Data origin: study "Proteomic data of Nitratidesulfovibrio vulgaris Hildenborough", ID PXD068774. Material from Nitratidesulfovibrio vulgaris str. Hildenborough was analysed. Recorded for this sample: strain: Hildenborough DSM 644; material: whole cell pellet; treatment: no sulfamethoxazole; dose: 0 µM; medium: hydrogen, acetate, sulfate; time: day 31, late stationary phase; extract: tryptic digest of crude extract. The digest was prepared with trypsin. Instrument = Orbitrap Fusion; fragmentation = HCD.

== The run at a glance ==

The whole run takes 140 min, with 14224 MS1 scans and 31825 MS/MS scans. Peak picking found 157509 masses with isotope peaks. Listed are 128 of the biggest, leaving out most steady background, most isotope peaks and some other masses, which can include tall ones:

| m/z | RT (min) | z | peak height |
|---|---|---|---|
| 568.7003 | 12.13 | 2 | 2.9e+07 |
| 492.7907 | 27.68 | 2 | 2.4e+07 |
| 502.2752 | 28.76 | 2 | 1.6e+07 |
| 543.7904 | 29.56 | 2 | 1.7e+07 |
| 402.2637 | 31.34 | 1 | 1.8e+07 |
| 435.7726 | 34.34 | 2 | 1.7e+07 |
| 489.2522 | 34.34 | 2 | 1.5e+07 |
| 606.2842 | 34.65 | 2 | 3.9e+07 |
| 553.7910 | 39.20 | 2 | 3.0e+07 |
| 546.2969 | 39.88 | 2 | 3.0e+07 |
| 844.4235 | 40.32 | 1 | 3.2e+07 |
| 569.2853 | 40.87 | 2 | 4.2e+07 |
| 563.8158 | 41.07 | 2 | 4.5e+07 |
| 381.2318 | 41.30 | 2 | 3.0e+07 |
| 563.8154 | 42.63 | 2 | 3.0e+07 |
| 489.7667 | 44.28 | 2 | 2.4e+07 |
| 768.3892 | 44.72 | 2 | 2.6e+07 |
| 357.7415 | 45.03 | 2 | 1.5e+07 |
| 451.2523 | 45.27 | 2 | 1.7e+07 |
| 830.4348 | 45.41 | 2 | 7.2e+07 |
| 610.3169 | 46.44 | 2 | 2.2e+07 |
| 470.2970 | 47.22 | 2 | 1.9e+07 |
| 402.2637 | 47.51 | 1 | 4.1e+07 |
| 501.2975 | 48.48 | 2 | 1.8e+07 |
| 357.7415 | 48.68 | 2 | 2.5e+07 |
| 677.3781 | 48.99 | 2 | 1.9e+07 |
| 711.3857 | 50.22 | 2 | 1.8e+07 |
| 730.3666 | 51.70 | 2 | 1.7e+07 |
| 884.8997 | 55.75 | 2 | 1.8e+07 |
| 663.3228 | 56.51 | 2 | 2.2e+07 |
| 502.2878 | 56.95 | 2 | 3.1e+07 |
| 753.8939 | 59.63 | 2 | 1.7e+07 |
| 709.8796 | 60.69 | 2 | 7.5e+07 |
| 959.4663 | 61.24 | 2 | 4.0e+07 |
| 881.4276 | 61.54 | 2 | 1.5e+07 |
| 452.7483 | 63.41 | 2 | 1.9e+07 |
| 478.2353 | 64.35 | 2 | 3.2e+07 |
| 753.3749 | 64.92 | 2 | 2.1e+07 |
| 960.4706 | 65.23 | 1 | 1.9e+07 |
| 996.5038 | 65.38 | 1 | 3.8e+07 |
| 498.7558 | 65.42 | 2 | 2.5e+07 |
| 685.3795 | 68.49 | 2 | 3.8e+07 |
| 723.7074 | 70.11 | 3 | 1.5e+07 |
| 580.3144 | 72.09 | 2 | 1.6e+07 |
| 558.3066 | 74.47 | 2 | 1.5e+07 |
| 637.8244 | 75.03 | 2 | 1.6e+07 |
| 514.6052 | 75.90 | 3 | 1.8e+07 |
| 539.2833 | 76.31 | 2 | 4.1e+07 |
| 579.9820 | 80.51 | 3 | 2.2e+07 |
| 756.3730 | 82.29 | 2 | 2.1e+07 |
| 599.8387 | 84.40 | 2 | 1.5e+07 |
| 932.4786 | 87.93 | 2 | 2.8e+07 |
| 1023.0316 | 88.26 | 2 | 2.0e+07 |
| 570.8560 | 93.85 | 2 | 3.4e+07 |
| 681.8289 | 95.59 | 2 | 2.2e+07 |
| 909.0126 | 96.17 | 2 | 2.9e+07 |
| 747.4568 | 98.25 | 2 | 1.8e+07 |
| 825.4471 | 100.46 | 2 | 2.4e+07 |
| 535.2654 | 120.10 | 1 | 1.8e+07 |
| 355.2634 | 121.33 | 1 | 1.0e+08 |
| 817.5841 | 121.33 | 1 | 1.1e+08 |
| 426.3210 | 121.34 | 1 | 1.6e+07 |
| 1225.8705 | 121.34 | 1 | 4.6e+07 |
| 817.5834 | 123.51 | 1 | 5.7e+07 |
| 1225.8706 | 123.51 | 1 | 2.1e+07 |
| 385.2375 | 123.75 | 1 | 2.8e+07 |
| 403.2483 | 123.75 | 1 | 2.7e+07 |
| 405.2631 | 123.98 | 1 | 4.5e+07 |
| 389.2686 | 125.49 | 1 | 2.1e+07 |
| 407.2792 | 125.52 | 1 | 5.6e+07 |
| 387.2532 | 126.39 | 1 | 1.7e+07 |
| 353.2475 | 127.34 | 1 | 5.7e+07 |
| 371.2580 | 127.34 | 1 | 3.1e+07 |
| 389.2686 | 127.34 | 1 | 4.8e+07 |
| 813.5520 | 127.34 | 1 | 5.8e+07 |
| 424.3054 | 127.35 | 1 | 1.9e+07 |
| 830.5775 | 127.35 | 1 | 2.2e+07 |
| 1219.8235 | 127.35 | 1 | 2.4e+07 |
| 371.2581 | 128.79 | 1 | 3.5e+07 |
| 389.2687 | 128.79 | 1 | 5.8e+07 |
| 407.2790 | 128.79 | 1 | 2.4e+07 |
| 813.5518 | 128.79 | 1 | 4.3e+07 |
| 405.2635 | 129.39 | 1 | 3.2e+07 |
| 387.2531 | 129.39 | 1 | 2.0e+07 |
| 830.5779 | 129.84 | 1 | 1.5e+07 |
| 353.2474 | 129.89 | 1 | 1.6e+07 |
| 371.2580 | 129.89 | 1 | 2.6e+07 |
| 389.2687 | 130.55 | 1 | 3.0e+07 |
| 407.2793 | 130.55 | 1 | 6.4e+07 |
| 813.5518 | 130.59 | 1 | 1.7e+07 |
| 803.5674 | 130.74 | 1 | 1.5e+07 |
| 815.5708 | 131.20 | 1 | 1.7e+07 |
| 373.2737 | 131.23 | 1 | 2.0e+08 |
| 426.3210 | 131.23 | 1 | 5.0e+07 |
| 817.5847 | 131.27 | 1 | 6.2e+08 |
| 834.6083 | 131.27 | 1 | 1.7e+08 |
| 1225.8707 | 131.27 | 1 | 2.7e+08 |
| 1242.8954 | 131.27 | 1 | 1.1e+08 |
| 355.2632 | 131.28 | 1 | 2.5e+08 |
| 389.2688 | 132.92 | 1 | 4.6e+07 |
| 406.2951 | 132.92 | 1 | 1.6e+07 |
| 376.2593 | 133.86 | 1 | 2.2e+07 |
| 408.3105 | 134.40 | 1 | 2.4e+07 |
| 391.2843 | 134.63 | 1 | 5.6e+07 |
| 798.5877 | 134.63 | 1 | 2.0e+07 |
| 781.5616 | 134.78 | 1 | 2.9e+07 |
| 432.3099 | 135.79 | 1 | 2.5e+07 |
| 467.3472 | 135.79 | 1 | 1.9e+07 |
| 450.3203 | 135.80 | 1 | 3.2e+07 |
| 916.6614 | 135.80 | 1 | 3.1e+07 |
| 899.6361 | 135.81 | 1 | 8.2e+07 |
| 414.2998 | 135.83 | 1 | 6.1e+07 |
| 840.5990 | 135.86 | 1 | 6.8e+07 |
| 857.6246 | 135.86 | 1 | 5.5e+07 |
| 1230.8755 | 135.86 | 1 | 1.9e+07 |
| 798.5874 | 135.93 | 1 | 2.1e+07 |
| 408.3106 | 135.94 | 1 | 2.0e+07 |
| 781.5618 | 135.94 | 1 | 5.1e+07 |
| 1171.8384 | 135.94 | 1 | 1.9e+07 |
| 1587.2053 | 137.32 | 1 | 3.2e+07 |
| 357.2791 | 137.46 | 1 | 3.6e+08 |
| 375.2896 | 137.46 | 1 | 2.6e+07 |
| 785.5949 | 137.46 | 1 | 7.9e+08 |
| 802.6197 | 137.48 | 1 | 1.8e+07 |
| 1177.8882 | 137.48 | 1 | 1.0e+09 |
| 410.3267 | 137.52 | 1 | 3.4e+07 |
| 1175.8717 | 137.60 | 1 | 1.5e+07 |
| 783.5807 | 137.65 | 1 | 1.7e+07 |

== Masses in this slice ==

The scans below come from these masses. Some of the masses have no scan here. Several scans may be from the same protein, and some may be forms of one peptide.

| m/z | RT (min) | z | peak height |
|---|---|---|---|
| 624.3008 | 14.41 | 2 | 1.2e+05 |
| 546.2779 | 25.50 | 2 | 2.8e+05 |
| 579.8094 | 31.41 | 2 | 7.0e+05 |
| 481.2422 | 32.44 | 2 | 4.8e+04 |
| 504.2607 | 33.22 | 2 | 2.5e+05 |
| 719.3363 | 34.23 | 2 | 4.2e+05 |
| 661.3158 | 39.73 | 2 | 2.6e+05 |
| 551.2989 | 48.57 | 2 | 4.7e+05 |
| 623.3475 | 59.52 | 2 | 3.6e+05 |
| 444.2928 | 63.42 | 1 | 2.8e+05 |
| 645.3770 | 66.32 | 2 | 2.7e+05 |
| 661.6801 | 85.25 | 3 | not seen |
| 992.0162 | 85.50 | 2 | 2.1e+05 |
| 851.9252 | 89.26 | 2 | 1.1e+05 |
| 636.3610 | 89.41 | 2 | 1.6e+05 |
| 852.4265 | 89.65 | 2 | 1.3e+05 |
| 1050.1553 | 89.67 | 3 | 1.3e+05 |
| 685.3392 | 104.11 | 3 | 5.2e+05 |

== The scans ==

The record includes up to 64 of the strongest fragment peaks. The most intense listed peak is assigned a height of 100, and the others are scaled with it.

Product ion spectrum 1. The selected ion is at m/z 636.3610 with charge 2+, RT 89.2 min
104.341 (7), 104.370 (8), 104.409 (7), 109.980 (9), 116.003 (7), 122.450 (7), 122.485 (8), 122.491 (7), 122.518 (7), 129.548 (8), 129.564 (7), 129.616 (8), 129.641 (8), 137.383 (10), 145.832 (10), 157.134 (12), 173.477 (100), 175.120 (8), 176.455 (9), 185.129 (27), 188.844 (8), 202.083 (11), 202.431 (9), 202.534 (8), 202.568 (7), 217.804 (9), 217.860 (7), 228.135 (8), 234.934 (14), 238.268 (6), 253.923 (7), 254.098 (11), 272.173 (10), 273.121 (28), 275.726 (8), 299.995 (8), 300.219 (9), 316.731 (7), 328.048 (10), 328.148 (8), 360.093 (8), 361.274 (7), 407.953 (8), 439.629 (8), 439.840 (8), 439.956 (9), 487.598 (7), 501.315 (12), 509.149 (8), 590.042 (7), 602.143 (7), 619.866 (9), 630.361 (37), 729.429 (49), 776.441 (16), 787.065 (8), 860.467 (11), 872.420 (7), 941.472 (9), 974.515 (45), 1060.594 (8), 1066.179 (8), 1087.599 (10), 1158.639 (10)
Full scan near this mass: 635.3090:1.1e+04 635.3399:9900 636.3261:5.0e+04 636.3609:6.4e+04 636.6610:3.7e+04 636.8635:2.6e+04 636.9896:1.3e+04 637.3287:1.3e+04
Match: IALNMVEAAIAR
Est. probability: 99%
Marked peaks:
157.134	a2
175.120	y1
185.129	b2
501.315	y5
630.361	y6
729.429	y7
860.467	y8
974.515	y9
1087.599	y10
1158.639	y11

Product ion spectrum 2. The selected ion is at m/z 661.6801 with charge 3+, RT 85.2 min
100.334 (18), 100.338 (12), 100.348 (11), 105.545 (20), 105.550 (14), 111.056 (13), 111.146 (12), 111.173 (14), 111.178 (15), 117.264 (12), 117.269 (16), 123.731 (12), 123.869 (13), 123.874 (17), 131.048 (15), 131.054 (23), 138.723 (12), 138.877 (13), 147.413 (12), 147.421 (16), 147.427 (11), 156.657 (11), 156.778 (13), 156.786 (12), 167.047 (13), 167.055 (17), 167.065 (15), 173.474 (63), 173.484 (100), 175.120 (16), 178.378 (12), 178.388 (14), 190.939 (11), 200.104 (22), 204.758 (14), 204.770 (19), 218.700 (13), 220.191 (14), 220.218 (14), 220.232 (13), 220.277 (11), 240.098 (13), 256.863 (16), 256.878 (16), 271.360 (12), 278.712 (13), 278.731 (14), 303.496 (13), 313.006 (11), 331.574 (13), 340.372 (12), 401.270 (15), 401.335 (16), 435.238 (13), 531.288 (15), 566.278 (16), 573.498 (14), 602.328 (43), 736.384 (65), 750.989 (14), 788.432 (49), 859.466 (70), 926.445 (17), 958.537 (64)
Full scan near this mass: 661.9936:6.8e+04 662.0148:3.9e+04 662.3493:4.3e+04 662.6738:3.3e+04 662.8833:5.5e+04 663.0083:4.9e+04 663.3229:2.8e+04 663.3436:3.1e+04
Match: AQQGAGGVEQVVASVAQVER
Est. probability: 90%
Marked peaks:
175.120	y1
200.104	b2
531.288	y4
602.328	y5
788.432	y7
859.466	y8
926.445	b10
958.537	y9

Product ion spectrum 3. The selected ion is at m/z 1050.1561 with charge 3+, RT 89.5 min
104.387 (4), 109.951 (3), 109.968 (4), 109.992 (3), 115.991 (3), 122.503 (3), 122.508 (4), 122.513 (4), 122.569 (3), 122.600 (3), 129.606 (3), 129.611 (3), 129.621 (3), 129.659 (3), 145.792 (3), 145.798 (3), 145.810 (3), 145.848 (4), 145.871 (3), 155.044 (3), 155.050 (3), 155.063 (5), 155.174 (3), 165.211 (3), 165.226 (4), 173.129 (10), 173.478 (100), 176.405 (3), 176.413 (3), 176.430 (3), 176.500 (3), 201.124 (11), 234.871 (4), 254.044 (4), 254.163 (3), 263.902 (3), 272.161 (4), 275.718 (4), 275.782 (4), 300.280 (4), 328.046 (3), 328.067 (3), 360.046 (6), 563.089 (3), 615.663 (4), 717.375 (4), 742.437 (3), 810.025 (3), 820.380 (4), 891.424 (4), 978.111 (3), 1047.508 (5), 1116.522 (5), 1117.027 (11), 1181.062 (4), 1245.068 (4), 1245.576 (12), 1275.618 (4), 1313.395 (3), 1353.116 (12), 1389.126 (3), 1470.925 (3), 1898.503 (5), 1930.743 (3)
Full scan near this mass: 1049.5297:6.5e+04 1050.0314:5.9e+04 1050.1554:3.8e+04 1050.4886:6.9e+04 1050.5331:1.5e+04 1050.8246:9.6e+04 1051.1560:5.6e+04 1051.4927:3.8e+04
Match: SIATASEEQSSSSESIAHALDGVAGVADDTSR
Est. probability: 90%
Marked peaks:
173.129	a2
201.124	b2
272.161	b3
820.380	y8
891.424	y9
1047.508	y11
1116.522	y23 2+
1117.027	y23 2+ 13C
1245.068	y25 2+
1275.618	y13
1353.116	y27 2+

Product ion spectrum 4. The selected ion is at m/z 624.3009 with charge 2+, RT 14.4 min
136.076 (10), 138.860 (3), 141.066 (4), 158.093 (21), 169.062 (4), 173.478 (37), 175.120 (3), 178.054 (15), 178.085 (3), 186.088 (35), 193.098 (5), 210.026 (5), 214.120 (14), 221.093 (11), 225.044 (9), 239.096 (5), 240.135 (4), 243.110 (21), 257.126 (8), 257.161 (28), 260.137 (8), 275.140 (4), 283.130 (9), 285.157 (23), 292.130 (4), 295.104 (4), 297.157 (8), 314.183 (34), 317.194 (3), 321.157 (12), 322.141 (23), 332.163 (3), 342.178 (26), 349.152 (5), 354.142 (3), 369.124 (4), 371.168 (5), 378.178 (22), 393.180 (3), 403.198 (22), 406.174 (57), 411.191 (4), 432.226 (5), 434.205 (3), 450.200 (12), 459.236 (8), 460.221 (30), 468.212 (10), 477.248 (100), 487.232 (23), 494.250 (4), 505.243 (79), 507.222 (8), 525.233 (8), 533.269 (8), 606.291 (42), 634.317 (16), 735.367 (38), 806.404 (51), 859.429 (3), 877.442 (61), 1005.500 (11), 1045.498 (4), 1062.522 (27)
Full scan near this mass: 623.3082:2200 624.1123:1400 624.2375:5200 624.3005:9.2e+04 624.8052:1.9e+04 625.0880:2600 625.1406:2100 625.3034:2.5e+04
Match: NAGQAATTSEAAR
Est. probability: 99%
Marked peaks:
158.093	a2
169.062	b2-NH3
175.120	y1
186.088	b2
243.110	b3
257.126	int. AGQ
317.194	y3
354.142	b4-NH3
371.168	b4
494.250	y10-H2O 2+
533.269	y5
634.317	y6
735.367	y7
806.404	y8
859.429	y9-H2O
877.442	y9
1005.500	y10
1045.498	y11-NH3
1062.522	y11

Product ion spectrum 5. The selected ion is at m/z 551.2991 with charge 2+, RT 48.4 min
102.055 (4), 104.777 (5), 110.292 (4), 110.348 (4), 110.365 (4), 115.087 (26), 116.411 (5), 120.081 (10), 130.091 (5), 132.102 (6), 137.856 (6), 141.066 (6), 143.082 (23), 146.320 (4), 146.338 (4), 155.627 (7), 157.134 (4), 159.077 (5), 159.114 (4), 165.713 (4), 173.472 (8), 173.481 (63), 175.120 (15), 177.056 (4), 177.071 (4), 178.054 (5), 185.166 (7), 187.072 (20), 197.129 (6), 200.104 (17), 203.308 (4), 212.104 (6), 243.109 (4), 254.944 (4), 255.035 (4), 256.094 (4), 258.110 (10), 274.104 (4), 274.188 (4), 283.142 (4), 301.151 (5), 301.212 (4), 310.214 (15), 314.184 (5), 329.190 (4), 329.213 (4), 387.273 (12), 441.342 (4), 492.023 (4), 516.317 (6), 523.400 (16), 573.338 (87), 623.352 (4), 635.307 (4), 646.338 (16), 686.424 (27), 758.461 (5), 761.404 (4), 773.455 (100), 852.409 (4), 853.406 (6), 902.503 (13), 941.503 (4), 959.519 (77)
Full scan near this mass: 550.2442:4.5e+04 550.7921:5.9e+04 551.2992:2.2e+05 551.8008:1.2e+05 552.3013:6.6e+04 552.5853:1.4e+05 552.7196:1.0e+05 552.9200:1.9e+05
Match: AAGESLGEIVR
Est. probability: 99%
Marked peaks:
102.055	E immonium
115.087	a2
143.082	b2
159.077	int. GE-CO
175.120	y1
187.072	int. GE
200.104	b3
256.094	int. GES-H2O
258.110	int. AGE
274.104	int. GES
274.188	y2
387.273	y3
516.317	y4
573.338	y5
686.424	y6
773.455	y7
902.503	y8
941.503	y9-H2O
959.519	y9

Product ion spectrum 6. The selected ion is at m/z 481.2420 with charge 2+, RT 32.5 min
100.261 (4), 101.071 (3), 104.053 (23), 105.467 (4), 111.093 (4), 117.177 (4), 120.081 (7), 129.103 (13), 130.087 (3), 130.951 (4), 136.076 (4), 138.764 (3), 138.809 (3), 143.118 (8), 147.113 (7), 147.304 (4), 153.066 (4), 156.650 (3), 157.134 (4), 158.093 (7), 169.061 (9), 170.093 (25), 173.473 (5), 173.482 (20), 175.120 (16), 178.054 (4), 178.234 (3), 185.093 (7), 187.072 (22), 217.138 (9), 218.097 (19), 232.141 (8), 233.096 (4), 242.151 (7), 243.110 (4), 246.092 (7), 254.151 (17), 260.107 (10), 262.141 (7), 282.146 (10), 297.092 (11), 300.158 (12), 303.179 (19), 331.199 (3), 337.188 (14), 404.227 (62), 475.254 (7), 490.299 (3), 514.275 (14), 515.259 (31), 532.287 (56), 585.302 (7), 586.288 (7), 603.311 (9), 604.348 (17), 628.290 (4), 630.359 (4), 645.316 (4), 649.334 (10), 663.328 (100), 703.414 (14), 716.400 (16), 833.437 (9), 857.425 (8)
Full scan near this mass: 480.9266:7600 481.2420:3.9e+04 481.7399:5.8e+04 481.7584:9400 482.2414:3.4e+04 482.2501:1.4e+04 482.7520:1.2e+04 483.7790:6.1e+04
Match: NMIQNVDK
Est. probability: 90%
Marked peaks:
101.071	Q immonium
104.053	M immonium
129.103	y1-H2O
130.087	y1-NH3
147.113	y1
218.097	a2
246.092	b2
262.141	y2
475.254	y4
585.302	y5-H2O
586.288	y5-NH3
603.311	y5
716.400	y6
Looks chimeric with: EGIMQTAGR/2 at m/z 481.74, with y1 175.120, b2 187.072, y2 232.141, b3 300.158, y3 303.179, y4 404.227, y5 532.287, y6 663.328, y8 833.437

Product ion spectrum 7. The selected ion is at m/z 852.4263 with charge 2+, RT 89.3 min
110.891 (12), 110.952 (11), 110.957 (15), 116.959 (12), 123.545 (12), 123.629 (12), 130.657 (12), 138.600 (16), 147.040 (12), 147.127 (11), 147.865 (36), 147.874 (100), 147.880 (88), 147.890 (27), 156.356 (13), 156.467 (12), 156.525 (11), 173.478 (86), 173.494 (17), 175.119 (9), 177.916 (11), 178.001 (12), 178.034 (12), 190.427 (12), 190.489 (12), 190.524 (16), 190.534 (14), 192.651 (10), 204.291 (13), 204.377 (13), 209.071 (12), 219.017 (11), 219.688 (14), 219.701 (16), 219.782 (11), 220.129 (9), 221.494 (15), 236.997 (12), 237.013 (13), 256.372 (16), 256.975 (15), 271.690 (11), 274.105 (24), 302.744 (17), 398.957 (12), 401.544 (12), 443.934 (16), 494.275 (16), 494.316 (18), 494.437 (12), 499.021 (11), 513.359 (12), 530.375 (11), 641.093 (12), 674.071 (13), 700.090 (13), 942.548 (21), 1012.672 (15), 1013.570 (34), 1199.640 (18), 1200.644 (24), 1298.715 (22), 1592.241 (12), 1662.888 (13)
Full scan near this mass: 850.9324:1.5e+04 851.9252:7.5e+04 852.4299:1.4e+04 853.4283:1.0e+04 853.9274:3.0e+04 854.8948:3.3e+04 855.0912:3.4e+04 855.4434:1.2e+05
Match: SEGMVDAANQLEAIVR as its M+1 isotope
Est. probability: 80%
Also possible: anything else, probability 20%
Marked peaks:
175.119	y1
274.105	b3
942.548	y8
1013.570	y9
1199.640	y11
1200.644	y11 13C
1298.715	y12

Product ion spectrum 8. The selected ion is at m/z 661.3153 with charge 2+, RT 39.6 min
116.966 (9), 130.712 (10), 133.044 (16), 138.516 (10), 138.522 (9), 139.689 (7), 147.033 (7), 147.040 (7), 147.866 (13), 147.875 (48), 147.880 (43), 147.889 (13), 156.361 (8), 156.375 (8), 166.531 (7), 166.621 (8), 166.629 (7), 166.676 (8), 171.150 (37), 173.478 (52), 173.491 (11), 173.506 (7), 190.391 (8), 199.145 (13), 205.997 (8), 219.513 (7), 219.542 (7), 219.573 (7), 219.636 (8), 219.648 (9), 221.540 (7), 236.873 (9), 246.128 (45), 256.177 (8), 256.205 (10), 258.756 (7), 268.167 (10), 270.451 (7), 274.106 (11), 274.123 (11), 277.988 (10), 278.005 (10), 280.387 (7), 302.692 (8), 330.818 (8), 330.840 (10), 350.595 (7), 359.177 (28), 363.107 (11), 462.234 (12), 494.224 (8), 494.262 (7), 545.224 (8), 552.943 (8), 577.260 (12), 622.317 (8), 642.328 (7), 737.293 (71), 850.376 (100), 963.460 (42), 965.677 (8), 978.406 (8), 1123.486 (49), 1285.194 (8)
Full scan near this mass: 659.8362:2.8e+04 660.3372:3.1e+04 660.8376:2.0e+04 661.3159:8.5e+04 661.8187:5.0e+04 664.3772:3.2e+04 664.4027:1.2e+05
Match: VVC[Carbamidomethyl]IIC[Carbamidomethyl]DTGER
Est. probability: 99%
Marked peaks:
133.044	C(cam) immonium
171.150	a2
199.145	b2
274.106	int. DTG
359.177	b3
462.234	y4
577.260	y5
737.293	y6
850.376	y7
963.460	y8
1123.486	y9

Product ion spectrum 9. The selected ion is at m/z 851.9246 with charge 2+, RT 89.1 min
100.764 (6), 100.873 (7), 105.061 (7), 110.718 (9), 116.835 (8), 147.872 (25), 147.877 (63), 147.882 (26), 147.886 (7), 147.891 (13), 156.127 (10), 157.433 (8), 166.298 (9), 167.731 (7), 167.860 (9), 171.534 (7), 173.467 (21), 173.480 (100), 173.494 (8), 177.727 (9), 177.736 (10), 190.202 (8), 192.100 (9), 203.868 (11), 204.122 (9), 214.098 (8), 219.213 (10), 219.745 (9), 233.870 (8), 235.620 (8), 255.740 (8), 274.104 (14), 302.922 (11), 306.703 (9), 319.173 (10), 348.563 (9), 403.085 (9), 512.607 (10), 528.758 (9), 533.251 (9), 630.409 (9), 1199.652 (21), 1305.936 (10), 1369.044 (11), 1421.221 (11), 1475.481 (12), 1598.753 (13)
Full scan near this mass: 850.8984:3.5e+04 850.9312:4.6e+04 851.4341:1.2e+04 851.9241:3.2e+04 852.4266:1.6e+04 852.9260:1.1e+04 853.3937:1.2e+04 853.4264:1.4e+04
Match: SEGMVDAANQLEAIVR
Est. probability: 55%
Also possible: anything else, probability 45%
Marked peaks:
274.104	b3
1199.652	y11
1598.753	y15-NH3

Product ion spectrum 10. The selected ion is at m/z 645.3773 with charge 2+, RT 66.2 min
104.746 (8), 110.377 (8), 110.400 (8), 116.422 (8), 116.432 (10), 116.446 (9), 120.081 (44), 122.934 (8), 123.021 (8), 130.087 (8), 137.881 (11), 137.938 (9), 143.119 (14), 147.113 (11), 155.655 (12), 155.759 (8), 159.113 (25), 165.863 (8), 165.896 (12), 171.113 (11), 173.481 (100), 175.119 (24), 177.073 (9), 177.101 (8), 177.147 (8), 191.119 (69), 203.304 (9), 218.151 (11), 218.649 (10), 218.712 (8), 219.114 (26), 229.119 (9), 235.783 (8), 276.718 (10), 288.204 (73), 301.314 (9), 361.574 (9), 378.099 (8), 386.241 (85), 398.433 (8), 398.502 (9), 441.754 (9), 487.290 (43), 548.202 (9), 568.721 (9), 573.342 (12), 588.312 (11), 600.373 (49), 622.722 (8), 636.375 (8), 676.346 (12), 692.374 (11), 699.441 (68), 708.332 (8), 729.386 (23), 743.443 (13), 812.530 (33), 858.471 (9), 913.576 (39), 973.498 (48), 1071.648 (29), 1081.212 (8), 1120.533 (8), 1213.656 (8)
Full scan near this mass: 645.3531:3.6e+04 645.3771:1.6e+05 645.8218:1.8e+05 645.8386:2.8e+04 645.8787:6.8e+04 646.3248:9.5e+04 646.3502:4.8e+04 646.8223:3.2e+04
Match: AFGTTLVLTPAAK
Est. probability: 99%
Marked peaks:
120.081	F immonium
130.087	y1-NH3
147.113	y1
191.119	a2
218.151	y2
219.114	b2
386.241	y4
487.290	y5
600.373	y6
636.375	p-H2O 2+
699.441	y7
812.530	y8
913.576	y9
1071.648	y11
Looks chimeric with: GLM[Oxidation]DDVAVADIR/2 at m/z 645.82, with b2 171.113, y1 175.119, y2 288.204, b5 548.202, y5 573.342, y7 743.443, y8 858.471, y9 973.498, y10 1120.533

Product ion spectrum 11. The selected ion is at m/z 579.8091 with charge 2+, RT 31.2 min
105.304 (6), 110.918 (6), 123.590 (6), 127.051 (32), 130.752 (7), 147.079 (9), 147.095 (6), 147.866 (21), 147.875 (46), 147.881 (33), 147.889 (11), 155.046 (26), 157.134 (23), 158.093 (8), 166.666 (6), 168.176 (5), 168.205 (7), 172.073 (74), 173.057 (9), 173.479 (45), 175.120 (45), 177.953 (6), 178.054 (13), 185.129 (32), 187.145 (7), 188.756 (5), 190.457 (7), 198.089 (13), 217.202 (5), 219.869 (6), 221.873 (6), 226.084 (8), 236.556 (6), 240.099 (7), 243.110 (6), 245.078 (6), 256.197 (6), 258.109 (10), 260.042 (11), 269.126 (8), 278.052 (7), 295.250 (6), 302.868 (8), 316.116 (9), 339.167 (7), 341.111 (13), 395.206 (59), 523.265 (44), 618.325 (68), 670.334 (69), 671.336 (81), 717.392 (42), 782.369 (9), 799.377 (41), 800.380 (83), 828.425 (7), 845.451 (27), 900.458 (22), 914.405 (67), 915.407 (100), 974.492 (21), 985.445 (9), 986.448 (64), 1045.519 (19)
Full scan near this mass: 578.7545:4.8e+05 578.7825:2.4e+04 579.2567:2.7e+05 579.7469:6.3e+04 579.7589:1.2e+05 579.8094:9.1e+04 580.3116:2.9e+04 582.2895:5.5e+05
Match: LAEQVSDQIR
Est. probability: 99%
Marked peaks:
157.134	a2
158.093	y1-NH3
175.120	y1
185.129	b2
523.265	y9 2+
618.325	y5
717.392	y6
828.425	y7-NH3
845.451	y7
974.492	y8

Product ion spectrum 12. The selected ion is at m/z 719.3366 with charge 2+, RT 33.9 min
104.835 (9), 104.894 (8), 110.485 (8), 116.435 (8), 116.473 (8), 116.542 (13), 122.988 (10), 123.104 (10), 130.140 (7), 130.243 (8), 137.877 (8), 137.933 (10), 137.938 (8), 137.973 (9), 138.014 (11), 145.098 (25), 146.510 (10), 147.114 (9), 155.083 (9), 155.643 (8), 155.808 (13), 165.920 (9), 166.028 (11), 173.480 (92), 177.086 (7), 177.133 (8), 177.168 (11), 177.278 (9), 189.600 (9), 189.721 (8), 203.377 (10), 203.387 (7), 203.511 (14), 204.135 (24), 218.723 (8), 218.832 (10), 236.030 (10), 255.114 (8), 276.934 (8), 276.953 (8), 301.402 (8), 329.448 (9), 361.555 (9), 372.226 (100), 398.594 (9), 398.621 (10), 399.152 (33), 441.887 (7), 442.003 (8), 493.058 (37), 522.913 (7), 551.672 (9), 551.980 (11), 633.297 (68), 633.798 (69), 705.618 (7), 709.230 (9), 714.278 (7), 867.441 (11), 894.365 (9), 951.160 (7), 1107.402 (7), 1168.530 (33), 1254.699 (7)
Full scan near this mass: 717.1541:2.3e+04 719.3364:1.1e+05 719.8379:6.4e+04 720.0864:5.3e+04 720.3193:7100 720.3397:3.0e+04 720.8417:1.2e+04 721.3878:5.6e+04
Match: TAPGEDFNAYPAGK
Est. probability: 90%
Marked peaks:
145.098	a2
147.114	y1
155.083	b2-H2O
204.135	y2
372.226	y4
399.152	int. PGED
633.297	y12 2+
633.798	y12 2+ 13C
867.441	y8
1168.530	y11

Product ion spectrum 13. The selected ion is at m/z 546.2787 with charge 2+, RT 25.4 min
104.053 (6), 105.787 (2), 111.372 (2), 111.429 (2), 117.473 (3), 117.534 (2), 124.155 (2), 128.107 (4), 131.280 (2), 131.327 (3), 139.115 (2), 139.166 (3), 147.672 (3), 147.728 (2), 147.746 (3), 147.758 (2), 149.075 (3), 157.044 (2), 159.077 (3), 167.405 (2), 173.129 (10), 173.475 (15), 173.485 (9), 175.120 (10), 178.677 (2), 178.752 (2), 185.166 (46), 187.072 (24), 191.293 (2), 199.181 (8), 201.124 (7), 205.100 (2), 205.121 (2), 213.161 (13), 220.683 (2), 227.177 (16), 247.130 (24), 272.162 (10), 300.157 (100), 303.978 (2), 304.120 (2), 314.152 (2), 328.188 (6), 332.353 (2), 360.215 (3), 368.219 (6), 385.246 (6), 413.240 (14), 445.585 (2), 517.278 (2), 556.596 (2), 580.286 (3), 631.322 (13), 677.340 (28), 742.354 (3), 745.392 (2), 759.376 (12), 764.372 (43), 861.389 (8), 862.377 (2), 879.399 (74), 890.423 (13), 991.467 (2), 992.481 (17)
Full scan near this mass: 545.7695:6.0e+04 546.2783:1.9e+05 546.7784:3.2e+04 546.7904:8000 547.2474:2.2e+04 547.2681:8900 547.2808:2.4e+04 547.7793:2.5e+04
Match: VLDSPNYQR
Est. probability: 99%
Marked peaks:
175.120	y1
185.166	a2
213.161	b2
328.188	b3
580.286	y4
677.340	y5
764.372	y6
861.389	y7-H2O
862.377	y7-NH3
879.399	y7
992.481	y8
Looks chimeric with: VTMQNLNDR/2 at m/z 545.77, with b2 201.124, y4 517.278, y5 631.322, y6 759.376, y7 890.423, y8 991.467

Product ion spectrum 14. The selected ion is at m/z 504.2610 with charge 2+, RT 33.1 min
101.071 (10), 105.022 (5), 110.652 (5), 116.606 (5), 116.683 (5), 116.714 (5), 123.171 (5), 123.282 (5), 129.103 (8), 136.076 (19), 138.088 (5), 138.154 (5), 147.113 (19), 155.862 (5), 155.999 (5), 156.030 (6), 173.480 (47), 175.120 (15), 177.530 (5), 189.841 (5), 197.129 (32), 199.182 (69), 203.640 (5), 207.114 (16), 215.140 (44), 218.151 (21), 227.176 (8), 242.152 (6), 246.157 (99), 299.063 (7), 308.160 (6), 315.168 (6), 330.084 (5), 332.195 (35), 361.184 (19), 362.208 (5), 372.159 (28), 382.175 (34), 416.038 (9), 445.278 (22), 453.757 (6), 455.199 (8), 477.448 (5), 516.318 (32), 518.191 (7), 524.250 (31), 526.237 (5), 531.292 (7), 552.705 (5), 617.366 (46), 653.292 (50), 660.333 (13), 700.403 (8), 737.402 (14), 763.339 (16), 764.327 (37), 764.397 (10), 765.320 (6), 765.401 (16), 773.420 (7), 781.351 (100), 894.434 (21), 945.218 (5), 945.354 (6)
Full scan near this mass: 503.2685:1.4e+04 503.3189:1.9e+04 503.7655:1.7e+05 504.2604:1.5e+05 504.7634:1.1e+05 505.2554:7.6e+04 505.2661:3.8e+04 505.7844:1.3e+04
Match: LLQEYDAR
Est. probability: 99%
Marked peaks:
101.071	Q immonium
136.076	Y immonium
175.120	y1
199.182	a2
227.176	b2
242.152	int. LQ
246.157	y2
361.184	y3
382.175	y6-H2O 2+
524.250	y4
653.292	y5
763.339	y6-H2O
764.327	y6-NH3
781.351	y6
894.434	y7
Looks chimeric with: ELM[Oxidation]TAINAK/2 at m/z 503.77, with y1 147.113, y2 218.151, y3 332.195, y4 445.278, y5 516.318, y6 617.366, y7 764.397

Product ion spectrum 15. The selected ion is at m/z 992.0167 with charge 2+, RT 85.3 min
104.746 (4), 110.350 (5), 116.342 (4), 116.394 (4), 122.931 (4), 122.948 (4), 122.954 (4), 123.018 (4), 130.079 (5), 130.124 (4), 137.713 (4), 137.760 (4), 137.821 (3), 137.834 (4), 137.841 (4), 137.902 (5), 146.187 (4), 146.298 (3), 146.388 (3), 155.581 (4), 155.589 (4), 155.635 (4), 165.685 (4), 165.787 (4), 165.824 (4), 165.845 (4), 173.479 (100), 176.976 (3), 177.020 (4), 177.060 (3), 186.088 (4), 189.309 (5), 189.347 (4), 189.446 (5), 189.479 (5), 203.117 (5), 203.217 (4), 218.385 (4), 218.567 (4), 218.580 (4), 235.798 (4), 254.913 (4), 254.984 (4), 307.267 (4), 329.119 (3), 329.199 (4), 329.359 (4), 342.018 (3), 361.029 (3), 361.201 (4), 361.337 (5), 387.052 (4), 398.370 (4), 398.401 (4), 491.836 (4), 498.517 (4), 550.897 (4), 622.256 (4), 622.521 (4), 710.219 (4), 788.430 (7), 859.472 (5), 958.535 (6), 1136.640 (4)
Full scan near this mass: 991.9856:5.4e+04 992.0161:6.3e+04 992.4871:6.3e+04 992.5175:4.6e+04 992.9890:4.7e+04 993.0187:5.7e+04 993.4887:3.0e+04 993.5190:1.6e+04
Same neutral mass as scan 2, in a different charge state and at about the same time. Shared peaks include scan 2's y7, y8 and y9.
Match: AQQGAGGVEQVVASVAQVER
Est. probability: 60%
Also possible: anything else, probability 40%
Marked peaks:
788.430	y7
859.472	y8
958.535	y9

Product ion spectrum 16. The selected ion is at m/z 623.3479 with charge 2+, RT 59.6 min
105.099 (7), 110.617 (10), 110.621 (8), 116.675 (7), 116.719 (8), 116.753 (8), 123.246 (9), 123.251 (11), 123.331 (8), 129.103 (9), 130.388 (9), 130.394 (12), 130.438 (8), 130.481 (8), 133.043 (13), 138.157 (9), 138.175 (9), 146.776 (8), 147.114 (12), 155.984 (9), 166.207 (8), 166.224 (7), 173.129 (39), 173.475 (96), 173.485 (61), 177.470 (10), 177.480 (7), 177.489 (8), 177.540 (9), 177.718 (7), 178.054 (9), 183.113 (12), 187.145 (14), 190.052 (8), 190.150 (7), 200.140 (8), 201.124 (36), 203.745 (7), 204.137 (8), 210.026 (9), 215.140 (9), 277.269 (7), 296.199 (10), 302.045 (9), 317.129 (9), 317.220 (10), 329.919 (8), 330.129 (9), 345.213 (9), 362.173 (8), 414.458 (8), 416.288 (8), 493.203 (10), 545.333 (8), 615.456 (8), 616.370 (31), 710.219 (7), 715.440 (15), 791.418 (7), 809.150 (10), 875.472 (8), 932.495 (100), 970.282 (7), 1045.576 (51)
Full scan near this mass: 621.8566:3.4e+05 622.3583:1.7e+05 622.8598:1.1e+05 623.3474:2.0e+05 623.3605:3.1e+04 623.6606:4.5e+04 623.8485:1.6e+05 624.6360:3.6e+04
Match: VTLGC[Carbamidomethyl]VAEVVAK
Est. probability: 99%
Marked peaks:
129.103	y1-H2O
133.043	C(cam) immonium
147.114	y1
173.129	a2
183.113	b2-H2O
200.140	y2-H2O
201.124	b2
296.199	b3-H2O
317.129	int. GC[Carbamidomethyl]V
317.220	y3
416.288	y4
545.333	y5
616.370	y6
715.440	y7
875.472	y8
932.495	y9
1045.576	y10

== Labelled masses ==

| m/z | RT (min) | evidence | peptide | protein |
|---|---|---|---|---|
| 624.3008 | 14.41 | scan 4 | NAGQAATTSEAAR | Methyl-accepting chemotaxis protein (Q728L8) |
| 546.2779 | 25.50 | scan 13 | VLDSPNYQR | Methyl-accepting chemotaxis protein (Q728L8) |
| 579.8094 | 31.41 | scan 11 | LAEQVSDQIR | Methyl-accepting chemotaxis protein (Q728L8) |
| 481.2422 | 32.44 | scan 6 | NMIQNVDK | Methyl-accepting chemotaxis protein (Q728L8) |
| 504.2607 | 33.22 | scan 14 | LLQEYDAR | Methyl-accepting chemotaxis protein (Q728L8) |
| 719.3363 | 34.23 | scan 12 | TAPGEDFNAYPAGK | Methyl-accepting chemotaxis protein (Q728L8) |
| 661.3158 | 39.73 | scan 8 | VVC[Carbamidomethyl]IIC[Carbamidomethyl]DTGER | cysK |
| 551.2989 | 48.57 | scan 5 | AAGESLGEIVR | Methyl-accepting chemotaxis protein (Q728L8) |
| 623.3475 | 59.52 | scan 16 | VTLGC[Carbamidomethyl]VAEVVAK | cysK |
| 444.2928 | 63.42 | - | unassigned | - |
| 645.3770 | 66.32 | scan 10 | AFGTTLVLTPAAK | cysK |
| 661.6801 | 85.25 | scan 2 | AQQGAGGVEQVVASVAQVER | Methyl-accepting chemotaxis protein (Q728L8) |
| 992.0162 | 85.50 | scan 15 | AQQGAGGVEQVVASVAQVER (uncertain) | Methyl-accepting chemotaxis protein (Q728L8), if the peptide is right |
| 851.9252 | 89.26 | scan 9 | SEGMVDAANQLEAIVR (uncertain) | Methyl-accepting chemotaxis protein (Q728L8), if the peptide is right |
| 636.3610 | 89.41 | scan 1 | IALNMVEAAIAR | cysK |
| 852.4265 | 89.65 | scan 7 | SEGMVDAANQLEAIVR as its M+1 isotope (uncertain) | Methyl-accepting chemotaxis protein (Q728L8), if the peptide is right |
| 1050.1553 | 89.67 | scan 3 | SIATASEEQSSSSESIAHALDGVAGVADDTSR | Methyl-accepting chemotaxis protein (Q728L8) |
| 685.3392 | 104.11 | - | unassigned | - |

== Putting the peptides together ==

- Scans 1, 8, 10 and 16: 4 peptides of Cysteine synthase (cysK, Q72EB5). These scans cover residues 22-33, 47-58, 108-120 and 288-298 of its 308 residues.
- Scans 2, 3, 4, 5, 6, 11, 12, 13 and 14: 9 peptides of Methyl-accepting chemotaxis protein (DVU_2585, Q728L8). These scans cover residues 64-79, 134-142, 148-161, 402-414, 417-436 and 545-597 of its 626 residues. Scans 7, 9 and 15 may belong here too.